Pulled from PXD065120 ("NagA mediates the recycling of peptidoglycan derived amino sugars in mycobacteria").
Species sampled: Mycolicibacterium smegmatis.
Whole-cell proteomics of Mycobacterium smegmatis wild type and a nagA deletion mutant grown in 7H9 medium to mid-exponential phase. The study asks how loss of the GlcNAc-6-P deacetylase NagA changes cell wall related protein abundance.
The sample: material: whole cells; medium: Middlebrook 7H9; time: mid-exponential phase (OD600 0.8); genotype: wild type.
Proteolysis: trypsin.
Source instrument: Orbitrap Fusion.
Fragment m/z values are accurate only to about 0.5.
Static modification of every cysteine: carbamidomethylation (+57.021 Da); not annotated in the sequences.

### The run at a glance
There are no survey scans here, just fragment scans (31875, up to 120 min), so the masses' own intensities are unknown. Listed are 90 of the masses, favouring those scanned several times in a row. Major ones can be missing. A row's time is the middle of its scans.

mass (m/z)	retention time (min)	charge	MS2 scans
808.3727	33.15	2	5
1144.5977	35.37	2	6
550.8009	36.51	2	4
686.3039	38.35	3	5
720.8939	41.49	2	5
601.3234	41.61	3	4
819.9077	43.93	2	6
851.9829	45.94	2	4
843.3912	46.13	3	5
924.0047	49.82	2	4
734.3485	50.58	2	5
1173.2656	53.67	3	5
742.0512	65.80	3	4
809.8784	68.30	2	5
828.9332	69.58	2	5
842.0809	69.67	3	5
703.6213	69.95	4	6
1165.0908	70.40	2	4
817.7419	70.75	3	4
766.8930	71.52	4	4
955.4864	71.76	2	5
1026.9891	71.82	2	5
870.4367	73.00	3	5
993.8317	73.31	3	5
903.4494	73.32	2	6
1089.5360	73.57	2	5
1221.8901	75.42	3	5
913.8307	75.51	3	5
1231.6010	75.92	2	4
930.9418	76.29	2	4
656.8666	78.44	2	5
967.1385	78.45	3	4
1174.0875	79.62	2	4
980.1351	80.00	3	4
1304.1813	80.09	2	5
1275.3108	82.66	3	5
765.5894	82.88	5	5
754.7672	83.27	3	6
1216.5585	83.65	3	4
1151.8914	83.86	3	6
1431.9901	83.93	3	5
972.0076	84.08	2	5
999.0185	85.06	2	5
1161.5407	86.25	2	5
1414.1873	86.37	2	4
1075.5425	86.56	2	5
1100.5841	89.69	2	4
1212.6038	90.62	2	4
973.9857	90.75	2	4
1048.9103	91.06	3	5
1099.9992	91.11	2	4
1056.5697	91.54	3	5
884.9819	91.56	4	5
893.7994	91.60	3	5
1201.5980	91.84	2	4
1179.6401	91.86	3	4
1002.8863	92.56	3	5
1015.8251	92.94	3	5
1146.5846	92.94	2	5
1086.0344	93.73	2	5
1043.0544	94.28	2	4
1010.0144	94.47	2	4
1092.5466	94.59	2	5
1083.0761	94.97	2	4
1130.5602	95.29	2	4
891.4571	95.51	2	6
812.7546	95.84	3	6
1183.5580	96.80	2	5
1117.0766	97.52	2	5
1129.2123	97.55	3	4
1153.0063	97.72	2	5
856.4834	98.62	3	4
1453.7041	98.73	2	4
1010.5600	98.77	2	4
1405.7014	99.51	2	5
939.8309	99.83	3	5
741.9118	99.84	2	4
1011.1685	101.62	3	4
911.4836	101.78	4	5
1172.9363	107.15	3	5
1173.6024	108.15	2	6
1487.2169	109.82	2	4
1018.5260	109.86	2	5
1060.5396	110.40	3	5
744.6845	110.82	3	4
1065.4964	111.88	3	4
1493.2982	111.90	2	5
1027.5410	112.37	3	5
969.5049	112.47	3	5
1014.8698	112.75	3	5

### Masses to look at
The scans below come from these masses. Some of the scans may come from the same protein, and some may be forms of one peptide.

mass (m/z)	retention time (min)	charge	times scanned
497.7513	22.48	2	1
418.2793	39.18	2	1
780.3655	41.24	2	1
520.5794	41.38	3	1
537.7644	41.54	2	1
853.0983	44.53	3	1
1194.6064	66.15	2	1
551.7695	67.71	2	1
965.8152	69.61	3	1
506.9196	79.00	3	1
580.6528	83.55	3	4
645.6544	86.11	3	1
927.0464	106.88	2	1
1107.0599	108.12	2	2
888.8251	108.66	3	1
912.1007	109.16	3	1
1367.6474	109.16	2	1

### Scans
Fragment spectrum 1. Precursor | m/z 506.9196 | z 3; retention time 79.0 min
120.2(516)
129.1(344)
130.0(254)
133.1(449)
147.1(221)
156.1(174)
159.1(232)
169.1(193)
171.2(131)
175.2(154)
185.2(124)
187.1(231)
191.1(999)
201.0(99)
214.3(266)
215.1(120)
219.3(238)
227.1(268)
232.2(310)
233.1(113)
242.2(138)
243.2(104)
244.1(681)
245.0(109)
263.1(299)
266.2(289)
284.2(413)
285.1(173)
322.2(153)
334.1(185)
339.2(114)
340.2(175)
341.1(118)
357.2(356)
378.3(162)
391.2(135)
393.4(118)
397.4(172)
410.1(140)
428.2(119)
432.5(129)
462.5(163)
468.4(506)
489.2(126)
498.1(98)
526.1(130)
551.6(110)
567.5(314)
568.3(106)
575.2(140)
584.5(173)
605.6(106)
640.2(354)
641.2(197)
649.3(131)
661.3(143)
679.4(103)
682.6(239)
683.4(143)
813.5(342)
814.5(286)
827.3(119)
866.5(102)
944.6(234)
Fragment assignments:
147.1	y1
284.2	y2
397.4	y3
468.4	y4
567.5	y5
682.6	y6
813.5	y7
944.6	y8
219.3	b2
462.5	b4
575.2	b5
129.1	y1-H2O
191.1	a2
120.2	imm. F
Best hit: AFDQLMMDVALHK
Posterior probability: 99%

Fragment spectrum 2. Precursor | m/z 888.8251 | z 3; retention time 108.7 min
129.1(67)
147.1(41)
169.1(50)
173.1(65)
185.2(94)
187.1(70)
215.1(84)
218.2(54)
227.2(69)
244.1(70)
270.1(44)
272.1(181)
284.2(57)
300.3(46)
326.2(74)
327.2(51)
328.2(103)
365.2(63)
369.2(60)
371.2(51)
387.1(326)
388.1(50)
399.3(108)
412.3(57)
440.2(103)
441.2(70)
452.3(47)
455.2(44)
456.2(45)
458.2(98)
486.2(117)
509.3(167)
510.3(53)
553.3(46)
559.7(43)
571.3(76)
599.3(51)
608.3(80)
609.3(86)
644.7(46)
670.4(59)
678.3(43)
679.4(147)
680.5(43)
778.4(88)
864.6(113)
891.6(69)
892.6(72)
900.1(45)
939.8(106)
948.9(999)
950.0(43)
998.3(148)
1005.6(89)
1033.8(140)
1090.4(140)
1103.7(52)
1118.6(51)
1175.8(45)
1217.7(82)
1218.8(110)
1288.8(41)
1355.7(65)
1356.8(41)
Fragment assignments:
147.1	y1
218.2	y2
365.2	y3
452.3	y4
509.3	y5
608.3	y6
679.4	y7
778.4	y8
891.6	y9
1103.7	y11
1218.8	y12
1355.7	y13
864.6	y17++
900.1	y18++
948.9	y19++
998.3	y20++
1033.8	y21++
1090.4	y22++
173.1	b2
272.1	b3
387.1	b4
486.2	b5
599.3	b6
670.4	b7
129.1	y1-H2O
369.2	b4-H2O
244.1	a3
458.2	a5
388.1	b4 13C
510.3	y5 13C
680.5	y7 13C
1356.8	y13 13C
Best hit: DGVDVLAVPATGLTHDVLLVAVGSFAK
Posterior probability: 99%

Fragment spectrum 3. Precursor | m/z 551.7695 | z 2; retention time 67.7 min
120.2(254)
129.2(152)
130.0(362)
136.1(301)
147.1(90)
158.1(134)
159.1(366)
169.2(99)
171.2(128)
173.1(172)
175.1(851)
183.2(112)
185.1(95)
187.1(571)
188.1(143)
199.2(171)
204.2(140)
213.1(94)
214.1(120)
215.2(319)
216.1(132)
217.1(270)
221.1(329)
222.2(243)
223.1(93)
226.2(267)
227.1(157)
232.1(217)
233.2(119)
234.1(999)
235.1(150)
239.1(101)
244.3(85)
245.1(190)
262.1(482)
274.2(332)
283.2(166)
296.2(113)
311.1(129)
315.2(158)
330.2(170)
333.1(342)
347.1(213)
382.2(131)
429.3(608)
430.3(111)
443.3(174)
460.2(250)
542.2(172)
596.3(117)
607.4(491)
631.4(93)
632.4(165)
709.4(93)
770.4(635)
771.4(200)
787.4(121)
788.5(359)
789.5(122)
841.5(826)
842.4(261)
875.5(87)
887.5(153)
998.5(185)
Fragment assignments:
175.1	y1
347.1	y3
460.2	y4
607.4	y5
770.4	y6
841.5	y7
262.1	b2
333.1	b3
158.1	y1-NH3
443.3	y4-NH3
245.1	b2-NH3
315.2	b3-H2O
234.1	a2
120.2	imm. F
136.1	imm. Y
771.4	y6 13C
842.4	y7 13C
Best hit: NFAYFIGDR
Posterior probability: 99%

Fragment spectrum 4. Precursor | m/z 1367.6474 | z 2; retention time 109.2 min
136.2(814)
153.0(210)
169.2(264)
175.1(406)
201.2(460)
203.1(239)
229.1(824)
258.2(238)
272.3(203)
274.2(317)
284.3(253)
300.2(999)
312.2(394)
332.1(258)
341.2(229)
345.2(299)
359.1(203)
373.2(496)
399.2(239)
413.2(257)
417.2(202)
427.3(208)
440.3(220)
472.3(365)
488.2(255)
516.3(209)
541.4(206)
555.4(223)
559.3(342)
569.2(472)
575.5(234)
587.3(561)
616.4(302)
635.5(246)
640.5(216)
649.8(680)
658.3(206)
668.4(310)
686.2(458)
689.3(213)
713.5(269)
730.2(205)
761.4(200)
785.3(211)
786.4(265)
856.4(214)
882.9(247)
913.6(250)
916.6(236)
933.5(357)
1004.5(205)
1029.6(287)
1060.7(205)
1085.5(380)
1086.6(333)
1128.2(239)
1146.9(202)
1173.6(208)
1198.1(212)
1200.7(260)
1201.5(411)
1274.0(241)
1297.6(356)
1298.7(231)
Fragment assignments:
175.1	y1
933.5	y9
1004.5	y10
417.2	b4
488.2	b5
587.3	b6
686.2	b7
785.3	b8
345.2	y3-H2O
399.2	b4-H2O
569.2	b6-H2O
668.4	b7-H2O
203.1	a2
658.3	a7
136.2	imm. Y
Best hit: ETGEAVVVDPAYAADELAAALEADGMR
Posterior probability: 90%

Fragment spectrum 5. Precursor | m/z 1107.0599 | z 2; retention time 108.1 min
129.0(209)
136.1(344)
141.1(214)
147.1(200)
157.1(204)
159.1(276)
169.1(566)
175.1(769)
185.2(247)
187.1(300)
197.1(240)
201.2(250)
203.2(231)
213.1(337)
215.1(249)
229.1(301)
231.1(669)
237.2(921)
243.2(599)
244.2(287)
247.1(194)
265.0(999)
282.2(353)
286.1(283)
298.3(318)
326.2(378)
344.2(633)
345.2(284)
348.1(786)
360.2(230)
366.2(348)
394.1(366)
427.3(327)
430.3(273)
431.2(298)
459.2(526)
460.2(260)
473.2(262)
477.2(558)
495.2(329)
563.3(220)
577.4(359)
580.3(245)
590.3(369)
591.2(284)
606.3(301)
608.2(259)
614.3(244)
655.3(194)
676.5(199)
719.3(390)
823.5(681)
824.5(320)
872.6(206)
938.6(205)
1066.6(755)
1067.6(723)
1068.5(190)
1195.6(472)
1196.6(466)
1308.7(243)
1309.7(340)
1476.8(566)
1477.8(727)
Fragment assignments:
175.1	y1
430.3	y4
577.4	y5
676.5	y6
823.5	y7
938.6	y8
1066.6	y10
1195.6	y11
1308.7	y12
1476.8	y14
265.0	b2
366.2	b3
495.2	b4
608.2	b5
157.1	y1-H2O
247.1	b2-H2O
348.1	b3-H2O
477.2	b4-H2O
590.3	b5-H2O
719.3	b6-H2O
237.2	a2
580.3	a5
136.1	imm. Y
824.5	y7 13C
Best hit: TYTELEPALEGADFVFAAIR
Posterior probability: 99%

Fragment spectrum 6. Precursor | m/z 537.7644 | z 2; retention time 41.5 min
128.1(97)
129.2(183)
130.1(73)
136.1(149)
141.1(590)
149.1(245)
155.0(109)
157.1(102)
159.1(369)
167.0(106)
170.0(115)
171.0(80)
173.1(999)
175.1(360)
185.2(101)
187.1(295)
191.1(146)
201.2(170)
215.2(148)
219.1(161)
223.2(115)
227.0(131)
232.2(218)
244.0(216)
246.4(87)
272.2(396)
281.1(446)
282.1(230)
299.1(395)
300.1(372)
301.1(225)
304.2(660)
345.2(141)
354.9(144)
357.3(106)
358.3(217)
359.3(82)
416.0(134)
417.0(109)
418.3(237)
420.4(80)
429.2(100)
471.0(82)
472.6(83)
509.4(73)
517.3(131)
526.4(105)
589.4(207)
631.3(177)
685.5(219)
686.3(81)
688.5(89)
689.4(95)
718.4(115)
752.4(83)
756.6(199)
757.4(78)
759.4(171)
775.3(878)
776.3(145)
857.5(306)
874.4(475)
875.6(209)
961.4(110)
Fragment assignments:
175.1	y1
304.2	y2
589.4	y5
718.4	y6
775.3	y7
961.4	y8
357.3	b3
157.1	y1-H2O
272.2	a2
159.1	imm. W
776.3	y7 13C
Best hit: LWGEAVDER
Posterior probability: 99%

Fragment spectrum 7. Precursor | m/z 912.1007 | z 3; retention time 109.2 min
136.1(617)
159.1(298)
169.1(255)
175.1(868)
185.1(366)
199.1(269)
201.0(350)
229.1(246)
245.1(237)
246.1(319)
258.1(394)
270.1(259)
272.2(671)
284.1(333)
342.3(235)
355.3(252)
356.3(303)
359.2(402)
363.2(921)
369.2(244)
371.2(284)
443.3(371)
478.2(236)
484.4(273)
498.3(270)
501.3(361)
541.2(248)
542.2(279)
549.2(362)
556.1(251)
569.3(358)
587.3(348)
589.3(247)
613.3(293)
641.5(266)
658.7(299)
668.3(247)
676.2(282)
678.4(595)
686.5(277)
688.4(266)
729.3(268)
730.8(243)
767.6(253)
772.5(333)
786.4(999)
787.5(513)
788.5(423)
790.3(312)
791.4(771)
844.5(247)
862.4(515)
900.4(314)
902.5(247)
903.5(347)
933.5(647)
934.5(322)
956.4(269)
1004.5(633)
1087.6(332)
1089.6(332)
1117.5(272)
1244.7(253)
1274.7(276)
Same neutral mass as scan 4, at another charge and at about the same time. The peaks in common include that scan's b6, b7, y1, y9 and y10.
Fragment assignments:
175.1	y1
363.2	y3
478.2	y4
549.2	y5
678.4	y6
791.4	y7
862.4	y8
933.5	y9
1004.5	y10
1117.5	y11
587.3	b6
686.5	b7
900.4	b9
844.5	y8-H2O
270.1	b3-H2O
569.3	b6-H2O
668.3	b7-H2O
136.1	imm. Y
934.5	y9 13C
Best hit: ETGEAVVVDPAYAADELAAALEADGMR
Posterior probability: 98%

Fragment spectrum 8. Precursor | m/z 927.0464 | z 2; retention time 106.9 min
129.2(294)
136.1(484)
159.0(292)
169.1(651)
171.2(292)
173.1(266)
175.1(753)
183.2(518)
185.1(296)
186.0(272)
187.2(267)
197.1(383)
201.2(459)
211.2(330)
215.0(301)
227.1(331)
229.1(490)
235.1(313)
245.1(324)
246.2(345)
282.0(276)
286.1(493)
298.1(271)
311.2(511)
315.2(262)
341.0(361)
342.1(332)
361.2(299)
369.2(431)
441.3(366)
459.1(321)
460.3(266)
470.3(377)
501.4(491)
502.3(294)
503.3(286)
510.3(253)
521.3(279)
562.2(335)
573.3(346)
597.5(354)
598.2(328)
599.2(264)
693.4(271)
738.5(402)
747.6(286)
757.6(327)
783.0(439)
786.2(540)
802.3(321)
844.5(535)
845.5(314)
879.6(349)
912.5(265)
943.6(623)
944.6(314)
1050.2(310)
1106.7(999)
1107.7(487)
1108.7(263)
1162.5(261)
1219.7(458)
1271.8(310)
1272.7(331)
Fragment assignments:
175.1	y1
246.2	y2
460.3	y4
573.3	y5
757.6	y7
844.5	y8
943.6	y9
1271.8	y12
201.2	b2
298.1	b3
183.2	b2-H2O
173.1	a2
369.2	a4
845.5	y8 13C
944.6	y9 13C
Best hit: VTPVNATNLVSALLLTAR
Posterior probability: 99%

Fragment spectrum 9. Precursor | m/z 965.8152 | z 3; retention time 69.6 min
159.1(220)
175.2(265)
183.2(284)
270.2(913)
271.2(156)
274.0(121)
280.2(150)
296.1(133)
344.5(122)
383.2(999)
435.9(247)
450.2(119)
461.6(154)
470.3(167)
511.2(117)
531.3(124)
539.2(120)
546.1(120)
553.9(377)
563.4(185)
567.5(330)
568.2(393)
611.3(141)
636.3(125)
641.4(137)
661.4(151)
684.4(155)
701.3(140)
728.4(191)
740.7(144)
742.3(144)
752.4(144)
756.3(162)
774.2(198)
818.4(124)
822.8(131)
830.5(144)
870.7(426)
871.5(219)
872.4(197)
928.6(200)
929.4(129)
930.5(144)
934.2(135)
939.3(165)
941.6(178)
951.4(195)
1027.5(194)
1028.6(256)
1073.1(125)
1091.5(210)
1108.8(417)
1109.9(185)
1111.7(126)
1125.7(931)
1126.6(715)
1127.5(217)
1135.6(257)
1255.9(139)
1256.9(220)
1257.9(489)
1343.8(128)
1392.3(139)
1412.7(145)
Fragment assignments:
175.2	y1
531.3	y4
870.7	y7
435.9	y7++
941.6	y8
1028.6	y9
1125.7	y10
1412.7	y13
1027.5	y18++
1108.8	y19++
383.2	b4
568.2	b11++
742.3	b13++
183.2	a2
563.4	y10++ or b6-H2O
159.1	imm. W
1126.6	y10 13C
Best hit: LPGDPTVYPGHWYSAEPSAPLEEVKR
Posterior probability: 90%

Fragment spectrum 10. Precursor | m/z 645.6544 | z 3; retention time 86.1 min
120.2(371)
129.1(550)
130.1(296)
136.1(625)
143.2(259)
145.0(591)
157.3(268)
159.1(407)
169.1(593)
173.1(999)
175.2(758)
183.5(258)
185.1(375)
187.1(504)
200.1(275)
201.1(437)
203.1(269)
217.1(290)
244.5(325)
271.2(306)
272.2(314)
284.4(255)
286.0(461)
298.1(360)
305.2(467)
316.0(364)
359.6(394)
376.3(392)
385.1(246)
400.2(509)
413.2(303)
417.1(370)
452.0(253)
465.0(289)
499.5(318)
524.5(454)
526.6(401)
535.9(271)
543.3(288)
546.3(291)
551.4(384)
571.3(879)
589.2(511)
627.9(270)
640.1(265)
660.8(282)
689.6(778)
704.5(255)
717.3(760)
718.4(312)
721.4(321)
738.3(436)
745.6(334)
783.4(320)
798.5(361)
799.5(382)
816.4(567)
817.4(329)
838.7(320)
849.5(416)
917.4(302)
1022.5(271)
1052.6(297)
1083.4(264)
Fragment assignments:
305.2	y3
376.3	y4
717.3	y8
173.1	b2
589.2	b6
217.1	y2-NH3
145.0	a2
816.4	b8 or y9
917.4	y19++ or y10
718.4	y8 13C
Best hit: TATDEAVQMATVAAQAAASK
Posterior probability: 90%

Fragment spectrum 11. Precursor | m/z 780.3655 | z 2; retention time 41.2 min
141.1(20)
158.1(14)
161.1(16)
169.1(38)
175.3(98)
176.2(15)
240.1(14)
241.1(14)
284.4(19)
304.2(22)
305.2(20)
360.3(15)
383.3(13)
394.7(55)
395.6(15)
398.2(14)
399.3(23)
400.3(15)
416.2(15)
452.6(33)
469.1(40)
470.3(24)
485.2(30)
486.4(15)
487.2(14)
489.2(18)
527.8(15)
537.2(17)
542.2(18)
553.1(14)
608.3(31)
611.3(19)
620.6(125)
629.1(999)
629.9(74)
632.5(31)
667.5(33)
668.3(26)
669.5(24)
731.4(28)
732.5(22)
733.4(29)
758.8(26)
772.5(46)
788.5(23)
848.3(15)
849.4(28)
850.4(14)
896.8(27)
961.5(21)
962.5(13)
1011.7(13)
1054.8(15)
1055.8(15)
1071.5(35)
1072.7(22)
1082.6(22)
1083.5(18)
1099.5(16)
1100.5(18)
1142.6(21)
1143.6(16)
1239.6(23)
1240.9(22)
Fragment assignments:
175.3	y1
485.2	y3
632.5	y4
788.5	y5
452.6	y6++
629.1	y10++
304.2	b3
772.5	b8
1071.5	y8-NH3
1142.6	y9-NH3
1239.6	y10-NH3
1072.7	y8-NH3 13C
1143.6	y9-NH3 13C
Best hit: TSDPAANDRFYFR
Posterior probability: 99%

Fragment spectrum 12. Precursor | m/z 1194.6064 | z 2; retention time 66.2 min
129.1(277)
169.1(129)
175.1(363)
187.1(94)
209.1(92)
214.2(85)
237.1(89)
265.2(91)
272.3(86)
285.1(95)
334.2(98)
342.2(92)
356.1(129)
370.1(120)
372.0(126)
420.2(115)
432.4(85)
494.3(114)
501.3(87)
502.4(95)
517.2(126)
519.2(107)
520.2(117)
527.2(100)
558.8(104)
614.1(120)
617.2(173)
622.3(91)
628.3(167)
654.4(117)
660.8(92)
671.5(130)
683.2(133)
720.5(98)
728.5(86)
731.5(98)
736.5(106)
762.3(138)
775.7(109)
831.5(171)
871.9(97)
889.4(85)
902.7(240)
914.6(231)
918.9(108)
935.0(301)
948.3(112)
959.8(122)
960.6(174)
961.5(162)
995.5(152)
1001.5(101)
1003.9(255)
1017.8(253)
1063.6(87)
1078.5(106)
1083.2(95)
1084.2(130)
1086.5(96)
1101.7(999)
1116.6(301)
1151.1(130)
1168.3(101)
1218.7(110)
Fragment assignments:
175.1	y1
517.2	y5
831.5	y8
1116.6	y10
935.0	y17++
1101.7	y20++
1151.1	y21++
187.1	b2
520.2	b5
1086.5	b10
342.2	y3-NH3
169.1	b2-H2O
502.4	b5-H2O
Best hit: SVPVHVNSHEADWVSQVTGIAR
Posterior probability: 90%

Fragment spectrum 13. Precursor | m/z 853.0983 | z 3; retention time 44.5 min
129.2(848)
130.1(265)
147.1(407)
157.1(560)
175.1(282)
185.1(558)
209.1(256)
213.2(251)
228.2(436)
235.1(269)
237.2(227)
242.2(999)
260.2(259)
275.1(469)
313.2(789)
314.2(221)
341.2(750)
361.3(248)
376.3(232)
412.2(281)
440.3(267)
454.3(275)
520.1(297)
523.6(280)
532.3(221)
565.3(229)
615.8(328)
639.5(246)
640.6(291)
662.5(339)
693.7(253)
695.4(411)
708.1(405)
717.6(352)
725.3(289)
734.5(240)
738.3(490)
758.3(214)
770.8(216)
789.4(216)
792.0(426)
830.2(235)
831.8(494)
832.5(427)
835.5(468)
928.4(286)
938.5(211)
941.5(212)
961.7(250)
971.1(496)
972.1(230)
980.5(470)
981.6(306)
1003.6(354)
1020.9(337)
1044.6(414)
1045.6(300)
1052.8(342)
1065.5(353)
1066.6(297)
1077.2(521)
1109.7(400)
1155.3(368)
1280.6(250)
Fragment assignments:
147.1	y1
260.2	y2
361.3	y3
565.3	y5
1044.6	y10
1280.6	y12
640.6	y12++
1052.8	y19++
792.0	y22+++
185.1	b2
242.2	b3
341.2	b4
454.3	b5
1065.5	b10
639.5	b12++
708.1	b13++
129.2	y1-H2O
157.1	a2
1045.6	y10 13C
1066.6	b10 13C
Best hit: LAGVLVTHHHPDHVGGSMM[Oxidation]GFTLK
Posterior probability: 60%
Could also be: LAGVLVTHHHPDHVGGSM[Oxidation]MGFTLK (prob. 40%)

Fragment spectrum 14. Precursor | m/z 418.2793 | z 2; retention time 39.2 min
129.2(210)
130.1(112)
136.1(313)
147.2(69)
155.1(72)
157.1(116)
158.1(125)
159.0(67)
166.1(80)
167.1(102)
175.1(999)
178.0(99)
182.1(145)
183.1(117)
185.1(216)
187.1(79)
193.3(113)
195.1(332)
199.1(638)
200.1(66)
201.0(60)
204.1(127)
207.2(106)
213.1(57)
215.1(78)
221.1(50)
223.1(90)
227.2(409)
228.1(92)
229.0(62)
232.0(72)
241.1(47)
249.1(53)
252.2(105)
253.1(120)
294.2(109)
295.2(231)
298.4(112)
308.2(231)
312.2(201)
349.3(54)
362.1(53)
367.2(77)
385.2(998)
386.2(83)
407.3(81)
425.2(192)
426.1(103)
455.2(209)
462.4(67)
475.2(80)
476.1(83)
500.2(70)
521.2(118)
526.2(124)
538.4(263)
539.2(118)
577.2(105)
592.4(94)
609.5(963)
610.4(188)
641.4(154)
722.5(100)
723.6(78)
Fragment assignments:
175.1	y1
312.2	y2
425.2	y3
538.4	y4
609.5	y5
722.5	y6
227.2	b2
157.1	y1-H2O
158.1	y1-NH3
294.2	y2-H2O
295.2	y2-NH3
592.4	y5-NH3
199.1	a2
539.2	y4 13C
610.4	y5 13C
Best hit: LLALLHR
Posterior probability: 99%

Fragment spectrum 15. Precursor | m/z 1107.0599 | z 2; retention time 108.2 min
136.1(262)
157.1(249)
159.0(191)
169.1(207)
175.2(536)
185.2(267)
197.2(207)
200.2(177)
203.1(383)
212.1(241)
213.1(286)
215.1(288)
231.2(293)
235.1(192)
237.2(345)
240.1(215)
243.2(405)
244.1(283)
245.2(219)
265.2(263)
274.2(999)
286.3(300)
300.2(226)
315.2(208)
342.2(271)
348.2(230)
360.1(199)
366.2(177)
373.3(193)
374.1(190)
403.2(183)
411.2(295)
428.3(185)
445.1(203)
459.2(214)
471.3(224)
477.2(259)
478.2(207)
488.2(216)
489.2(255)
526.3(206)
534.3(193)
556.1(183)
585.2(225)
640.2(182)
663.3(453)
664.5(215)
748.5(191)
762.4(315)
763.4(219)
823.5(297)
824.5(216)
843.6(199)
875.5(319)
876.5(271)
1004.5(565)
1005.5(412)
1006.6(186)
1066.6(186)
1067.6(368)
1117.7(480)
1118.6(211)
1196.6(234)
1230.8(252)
Same precursor as scan 5 and at about the same time. Shared peaks include scan 5's b2, b3, y1, y7 and y10.
Fragment assignments:
175.2	y1
823.5	y7
1066.6	y10
265.2	b2
366.2	b3
157.1	y1-H2O
342.2	y3-NH3
348.2	b3-H2O
477.2	b4-H2O
237.2	a2
136.1	imm. Y
Best hit: TYTELEPALEGADFVFAAIR
Posterior probability: 90%

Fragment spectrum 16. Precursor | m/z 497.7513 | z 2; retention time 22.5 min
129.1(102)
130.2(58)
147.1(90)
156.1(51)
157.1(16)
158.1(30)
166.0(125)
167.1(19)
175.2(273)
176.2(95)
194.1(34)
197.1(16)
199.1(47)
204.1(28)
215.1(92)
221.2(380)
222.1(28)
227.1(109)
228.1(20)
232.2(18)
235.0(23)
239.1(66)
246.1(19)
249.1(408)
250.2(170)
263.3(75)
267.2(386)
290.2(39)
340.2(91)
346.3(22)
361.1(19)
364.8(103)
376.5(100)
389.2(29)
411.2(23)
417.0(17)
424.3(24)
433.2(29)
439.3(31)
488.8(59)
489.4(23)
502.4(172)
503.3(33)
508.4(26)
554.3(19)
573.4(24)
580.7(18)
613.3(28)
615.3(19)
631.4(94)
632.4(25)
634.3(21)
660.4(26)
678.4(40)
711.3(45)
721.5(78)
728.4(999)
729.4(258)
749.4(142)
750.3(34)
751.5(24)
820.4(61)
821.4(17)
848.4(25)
Fragment assignments:
175.2	y1
290.2	y2
389.2	y3
502.4	y4
631.4	y5
728.4	y6
364.8	y6++
267.2	b2
820.4	b7
158.1	y1-NH3
613.3	y5-H2O
711.3	y6-NH3
848.4	y7-NH3
249.1	b2-H2O
346.3	b3-H2O
239.1	a2
488.8	parent-H2O++
503.3	y4 13C
632.4	y5 13C
729.4	y6 13C
821.4	b7 13C
Best hit: EHPELVDR
Posterior probability: 99%

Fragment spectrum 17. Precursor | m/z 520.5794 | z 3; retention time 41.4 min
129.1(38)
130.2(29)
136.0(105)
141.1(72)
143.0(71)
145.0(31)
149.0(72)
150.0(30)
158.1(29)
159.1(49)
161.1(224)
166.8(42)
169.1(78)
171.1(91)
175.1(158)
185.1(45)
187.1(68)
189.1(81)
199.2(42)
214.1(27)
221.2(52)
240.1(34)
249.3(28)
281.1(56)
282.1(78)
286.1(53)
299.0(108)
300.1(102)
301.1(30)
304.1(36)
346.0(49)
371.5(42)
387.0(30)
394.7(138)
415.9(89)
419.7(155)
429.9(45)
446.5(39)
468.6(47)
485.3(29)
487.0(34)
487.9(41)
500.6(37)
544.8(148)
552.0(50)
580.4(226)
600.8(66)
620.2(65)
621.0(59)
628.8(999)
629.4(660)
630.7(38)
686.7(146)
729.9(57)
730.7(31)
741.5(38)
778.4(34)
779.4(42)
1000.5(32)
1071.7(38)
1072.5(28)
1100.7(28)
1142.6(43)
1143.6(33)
Same neutral mass as scan 11, at another charge and at about the same time. Shared peaks include scan 11's b3, y1, y3 and y10++.
Fragment assignments:
175.1	y1
485.3	y3
394.7	y5++
544.8	y8++
580.4	y9++
628.8	y10++
419.7	y10+++
686.7	y11++
729.9	y12++
189.1	b2
304.1	b3
158.1	y1-NH3
171.1	b2-H2O
286.1	b3-H2O
161.1	a2
136.0	imm. Y
Best hit: TSDPAANDRFYFR
Posterior probability: 99%

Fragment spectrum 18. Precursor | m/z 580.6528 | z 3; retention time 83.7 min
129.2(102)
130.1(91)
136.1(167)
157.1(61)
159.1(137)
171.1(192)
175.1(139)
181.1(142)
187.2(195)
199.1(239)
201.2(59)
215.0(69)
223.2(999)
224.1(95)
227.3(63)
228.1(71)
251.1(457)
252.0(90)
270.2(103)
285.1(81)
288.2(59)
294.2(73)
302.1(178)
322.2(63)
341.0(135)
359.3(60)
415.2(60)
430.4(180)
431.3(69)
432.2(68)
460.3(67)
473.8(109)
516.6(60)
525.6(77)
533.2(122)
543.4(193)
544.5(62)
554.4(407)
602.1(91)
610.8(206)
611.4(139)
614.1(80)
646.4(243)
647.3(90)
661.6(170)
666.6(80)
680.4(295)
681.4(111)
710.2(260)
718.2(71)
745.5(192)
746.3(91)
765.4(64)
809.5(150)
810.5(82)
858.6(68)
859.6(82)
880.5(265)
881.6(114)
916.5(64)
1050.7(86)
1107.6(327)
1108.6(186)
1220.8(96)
Fragment assignments:
175.1	y1
288.2	y2
359.3	y3
430.4	y4
543.4	y5
680.4	y6
341.0	y6++
809.5	y7
880.5	y8
1050.7	y10
1107.6	y11
554.4	y11++
1220.8	y12
610.8	y12++
661.6	y13++
710.2	y14++
473.8	y14+++
745.5	y15++
251.1	b2
322.2	b3
157.1	y1-H2O
270.2	y2-H2O
602.1	y12-H2O++
223.2	a2
136.1	imm. Y
431.3	y4 13C
544.5	y5 13C
681.4	y6 13C
810.5	y7 13C
881.6	y8 13C
1108.6	y11 13C
Best hit: SYAPTIGGLAEHLAALR
Posterior probability: 99%

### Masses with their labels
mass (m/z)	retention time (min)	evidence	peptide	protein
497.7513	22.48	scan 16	EHPELVDR	glpQ1
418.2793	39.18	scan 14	LLALLHR	glpQ1
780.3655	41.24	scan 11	TSDPAANDRFYFR	Glyoxalase II, GloB (I7FXY9)
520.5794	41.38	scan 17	TSDPAANDRFYFR	Glyoxalase II, GloB (I7FXY9)
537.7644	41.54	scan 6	LWGEAVDER	Glucosidase (A0QPS6)
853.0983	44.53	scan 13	LAGVLVTHHHPDHVGGSMM[Oxidation]GFTLK (site uncertain)	Glyoxalase II, GloB (I7FXY9)
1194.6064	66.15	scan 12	SVPVHVNSHEADWVSQVTGIAR	Glyoxalase II, GloB (I7FXY9)
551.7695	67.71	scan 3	NFAYFIGDR	Glyoxalase II, GloB (I7FXY9)
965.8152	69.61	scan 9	LPGDPTVYPGHWYSAEPSAPLEEVKR	Glyoxalase II, GloB (I7FXY9)
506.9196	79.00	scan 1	AFDQLMMDVALHK	dxs
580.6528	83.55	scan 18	SYAPTIGGLAEHLAALR	dxs
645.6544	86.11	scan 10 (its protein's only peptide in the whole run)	TATDEAVQMATVAAQAAASK	rsfS (rests on one peptide)
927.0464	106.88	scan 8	VTPVNATNLVSALLLTAR	Acyltransferase plsB1 (I7FQL6)
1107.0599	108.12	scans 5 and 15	TYTELEPALEGADFVFAAIR	Glucosidase (A0QPS6)
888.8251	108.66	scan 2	DGVDVLAVPATGLTHDVLLVAVGSFAK	dxs
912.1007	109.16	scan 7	ETGEAVVVDPAYAADELAAALEADGMR	Glyoxalase II, GloB (I7FXY9)
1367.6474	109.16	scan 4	ETGEAVVVDPAYAADELAAALEADGMR	Glyoxalase II, GloB (I7FXY9)

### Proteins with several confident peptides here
- Scans 1, 2 and 18: 3 peptides of 1-deoxy-D-xylulose-5-phosphate synthase (dxs, A0QW19). These scans cover residues 176-192, 394-406 and 487-513 of its 638 residues.
- Scans 3, 4, 7, 9, 11, 12, 13 and 17: 6 peptides of Glyoxalase II, GloB (MSMEI_1296, I7FXY9). These scans cover residues 5-17, 37-96, 106-127 and 201-226 of its 245 residues.
- Scans 5, 6 and 15: 2 peptides of Glucosidase (MSMEG_0502, A0QPS6). These scans cover residues 64-83 and 290-298 of its 458 residues.
- Scans 14 and 16: 2 peptides of Glycerophosphoryl diester phosphodiesterase (glpQ1, I7GFR9). These scans cover residues 148-154 and 222-229 of its 281 residues.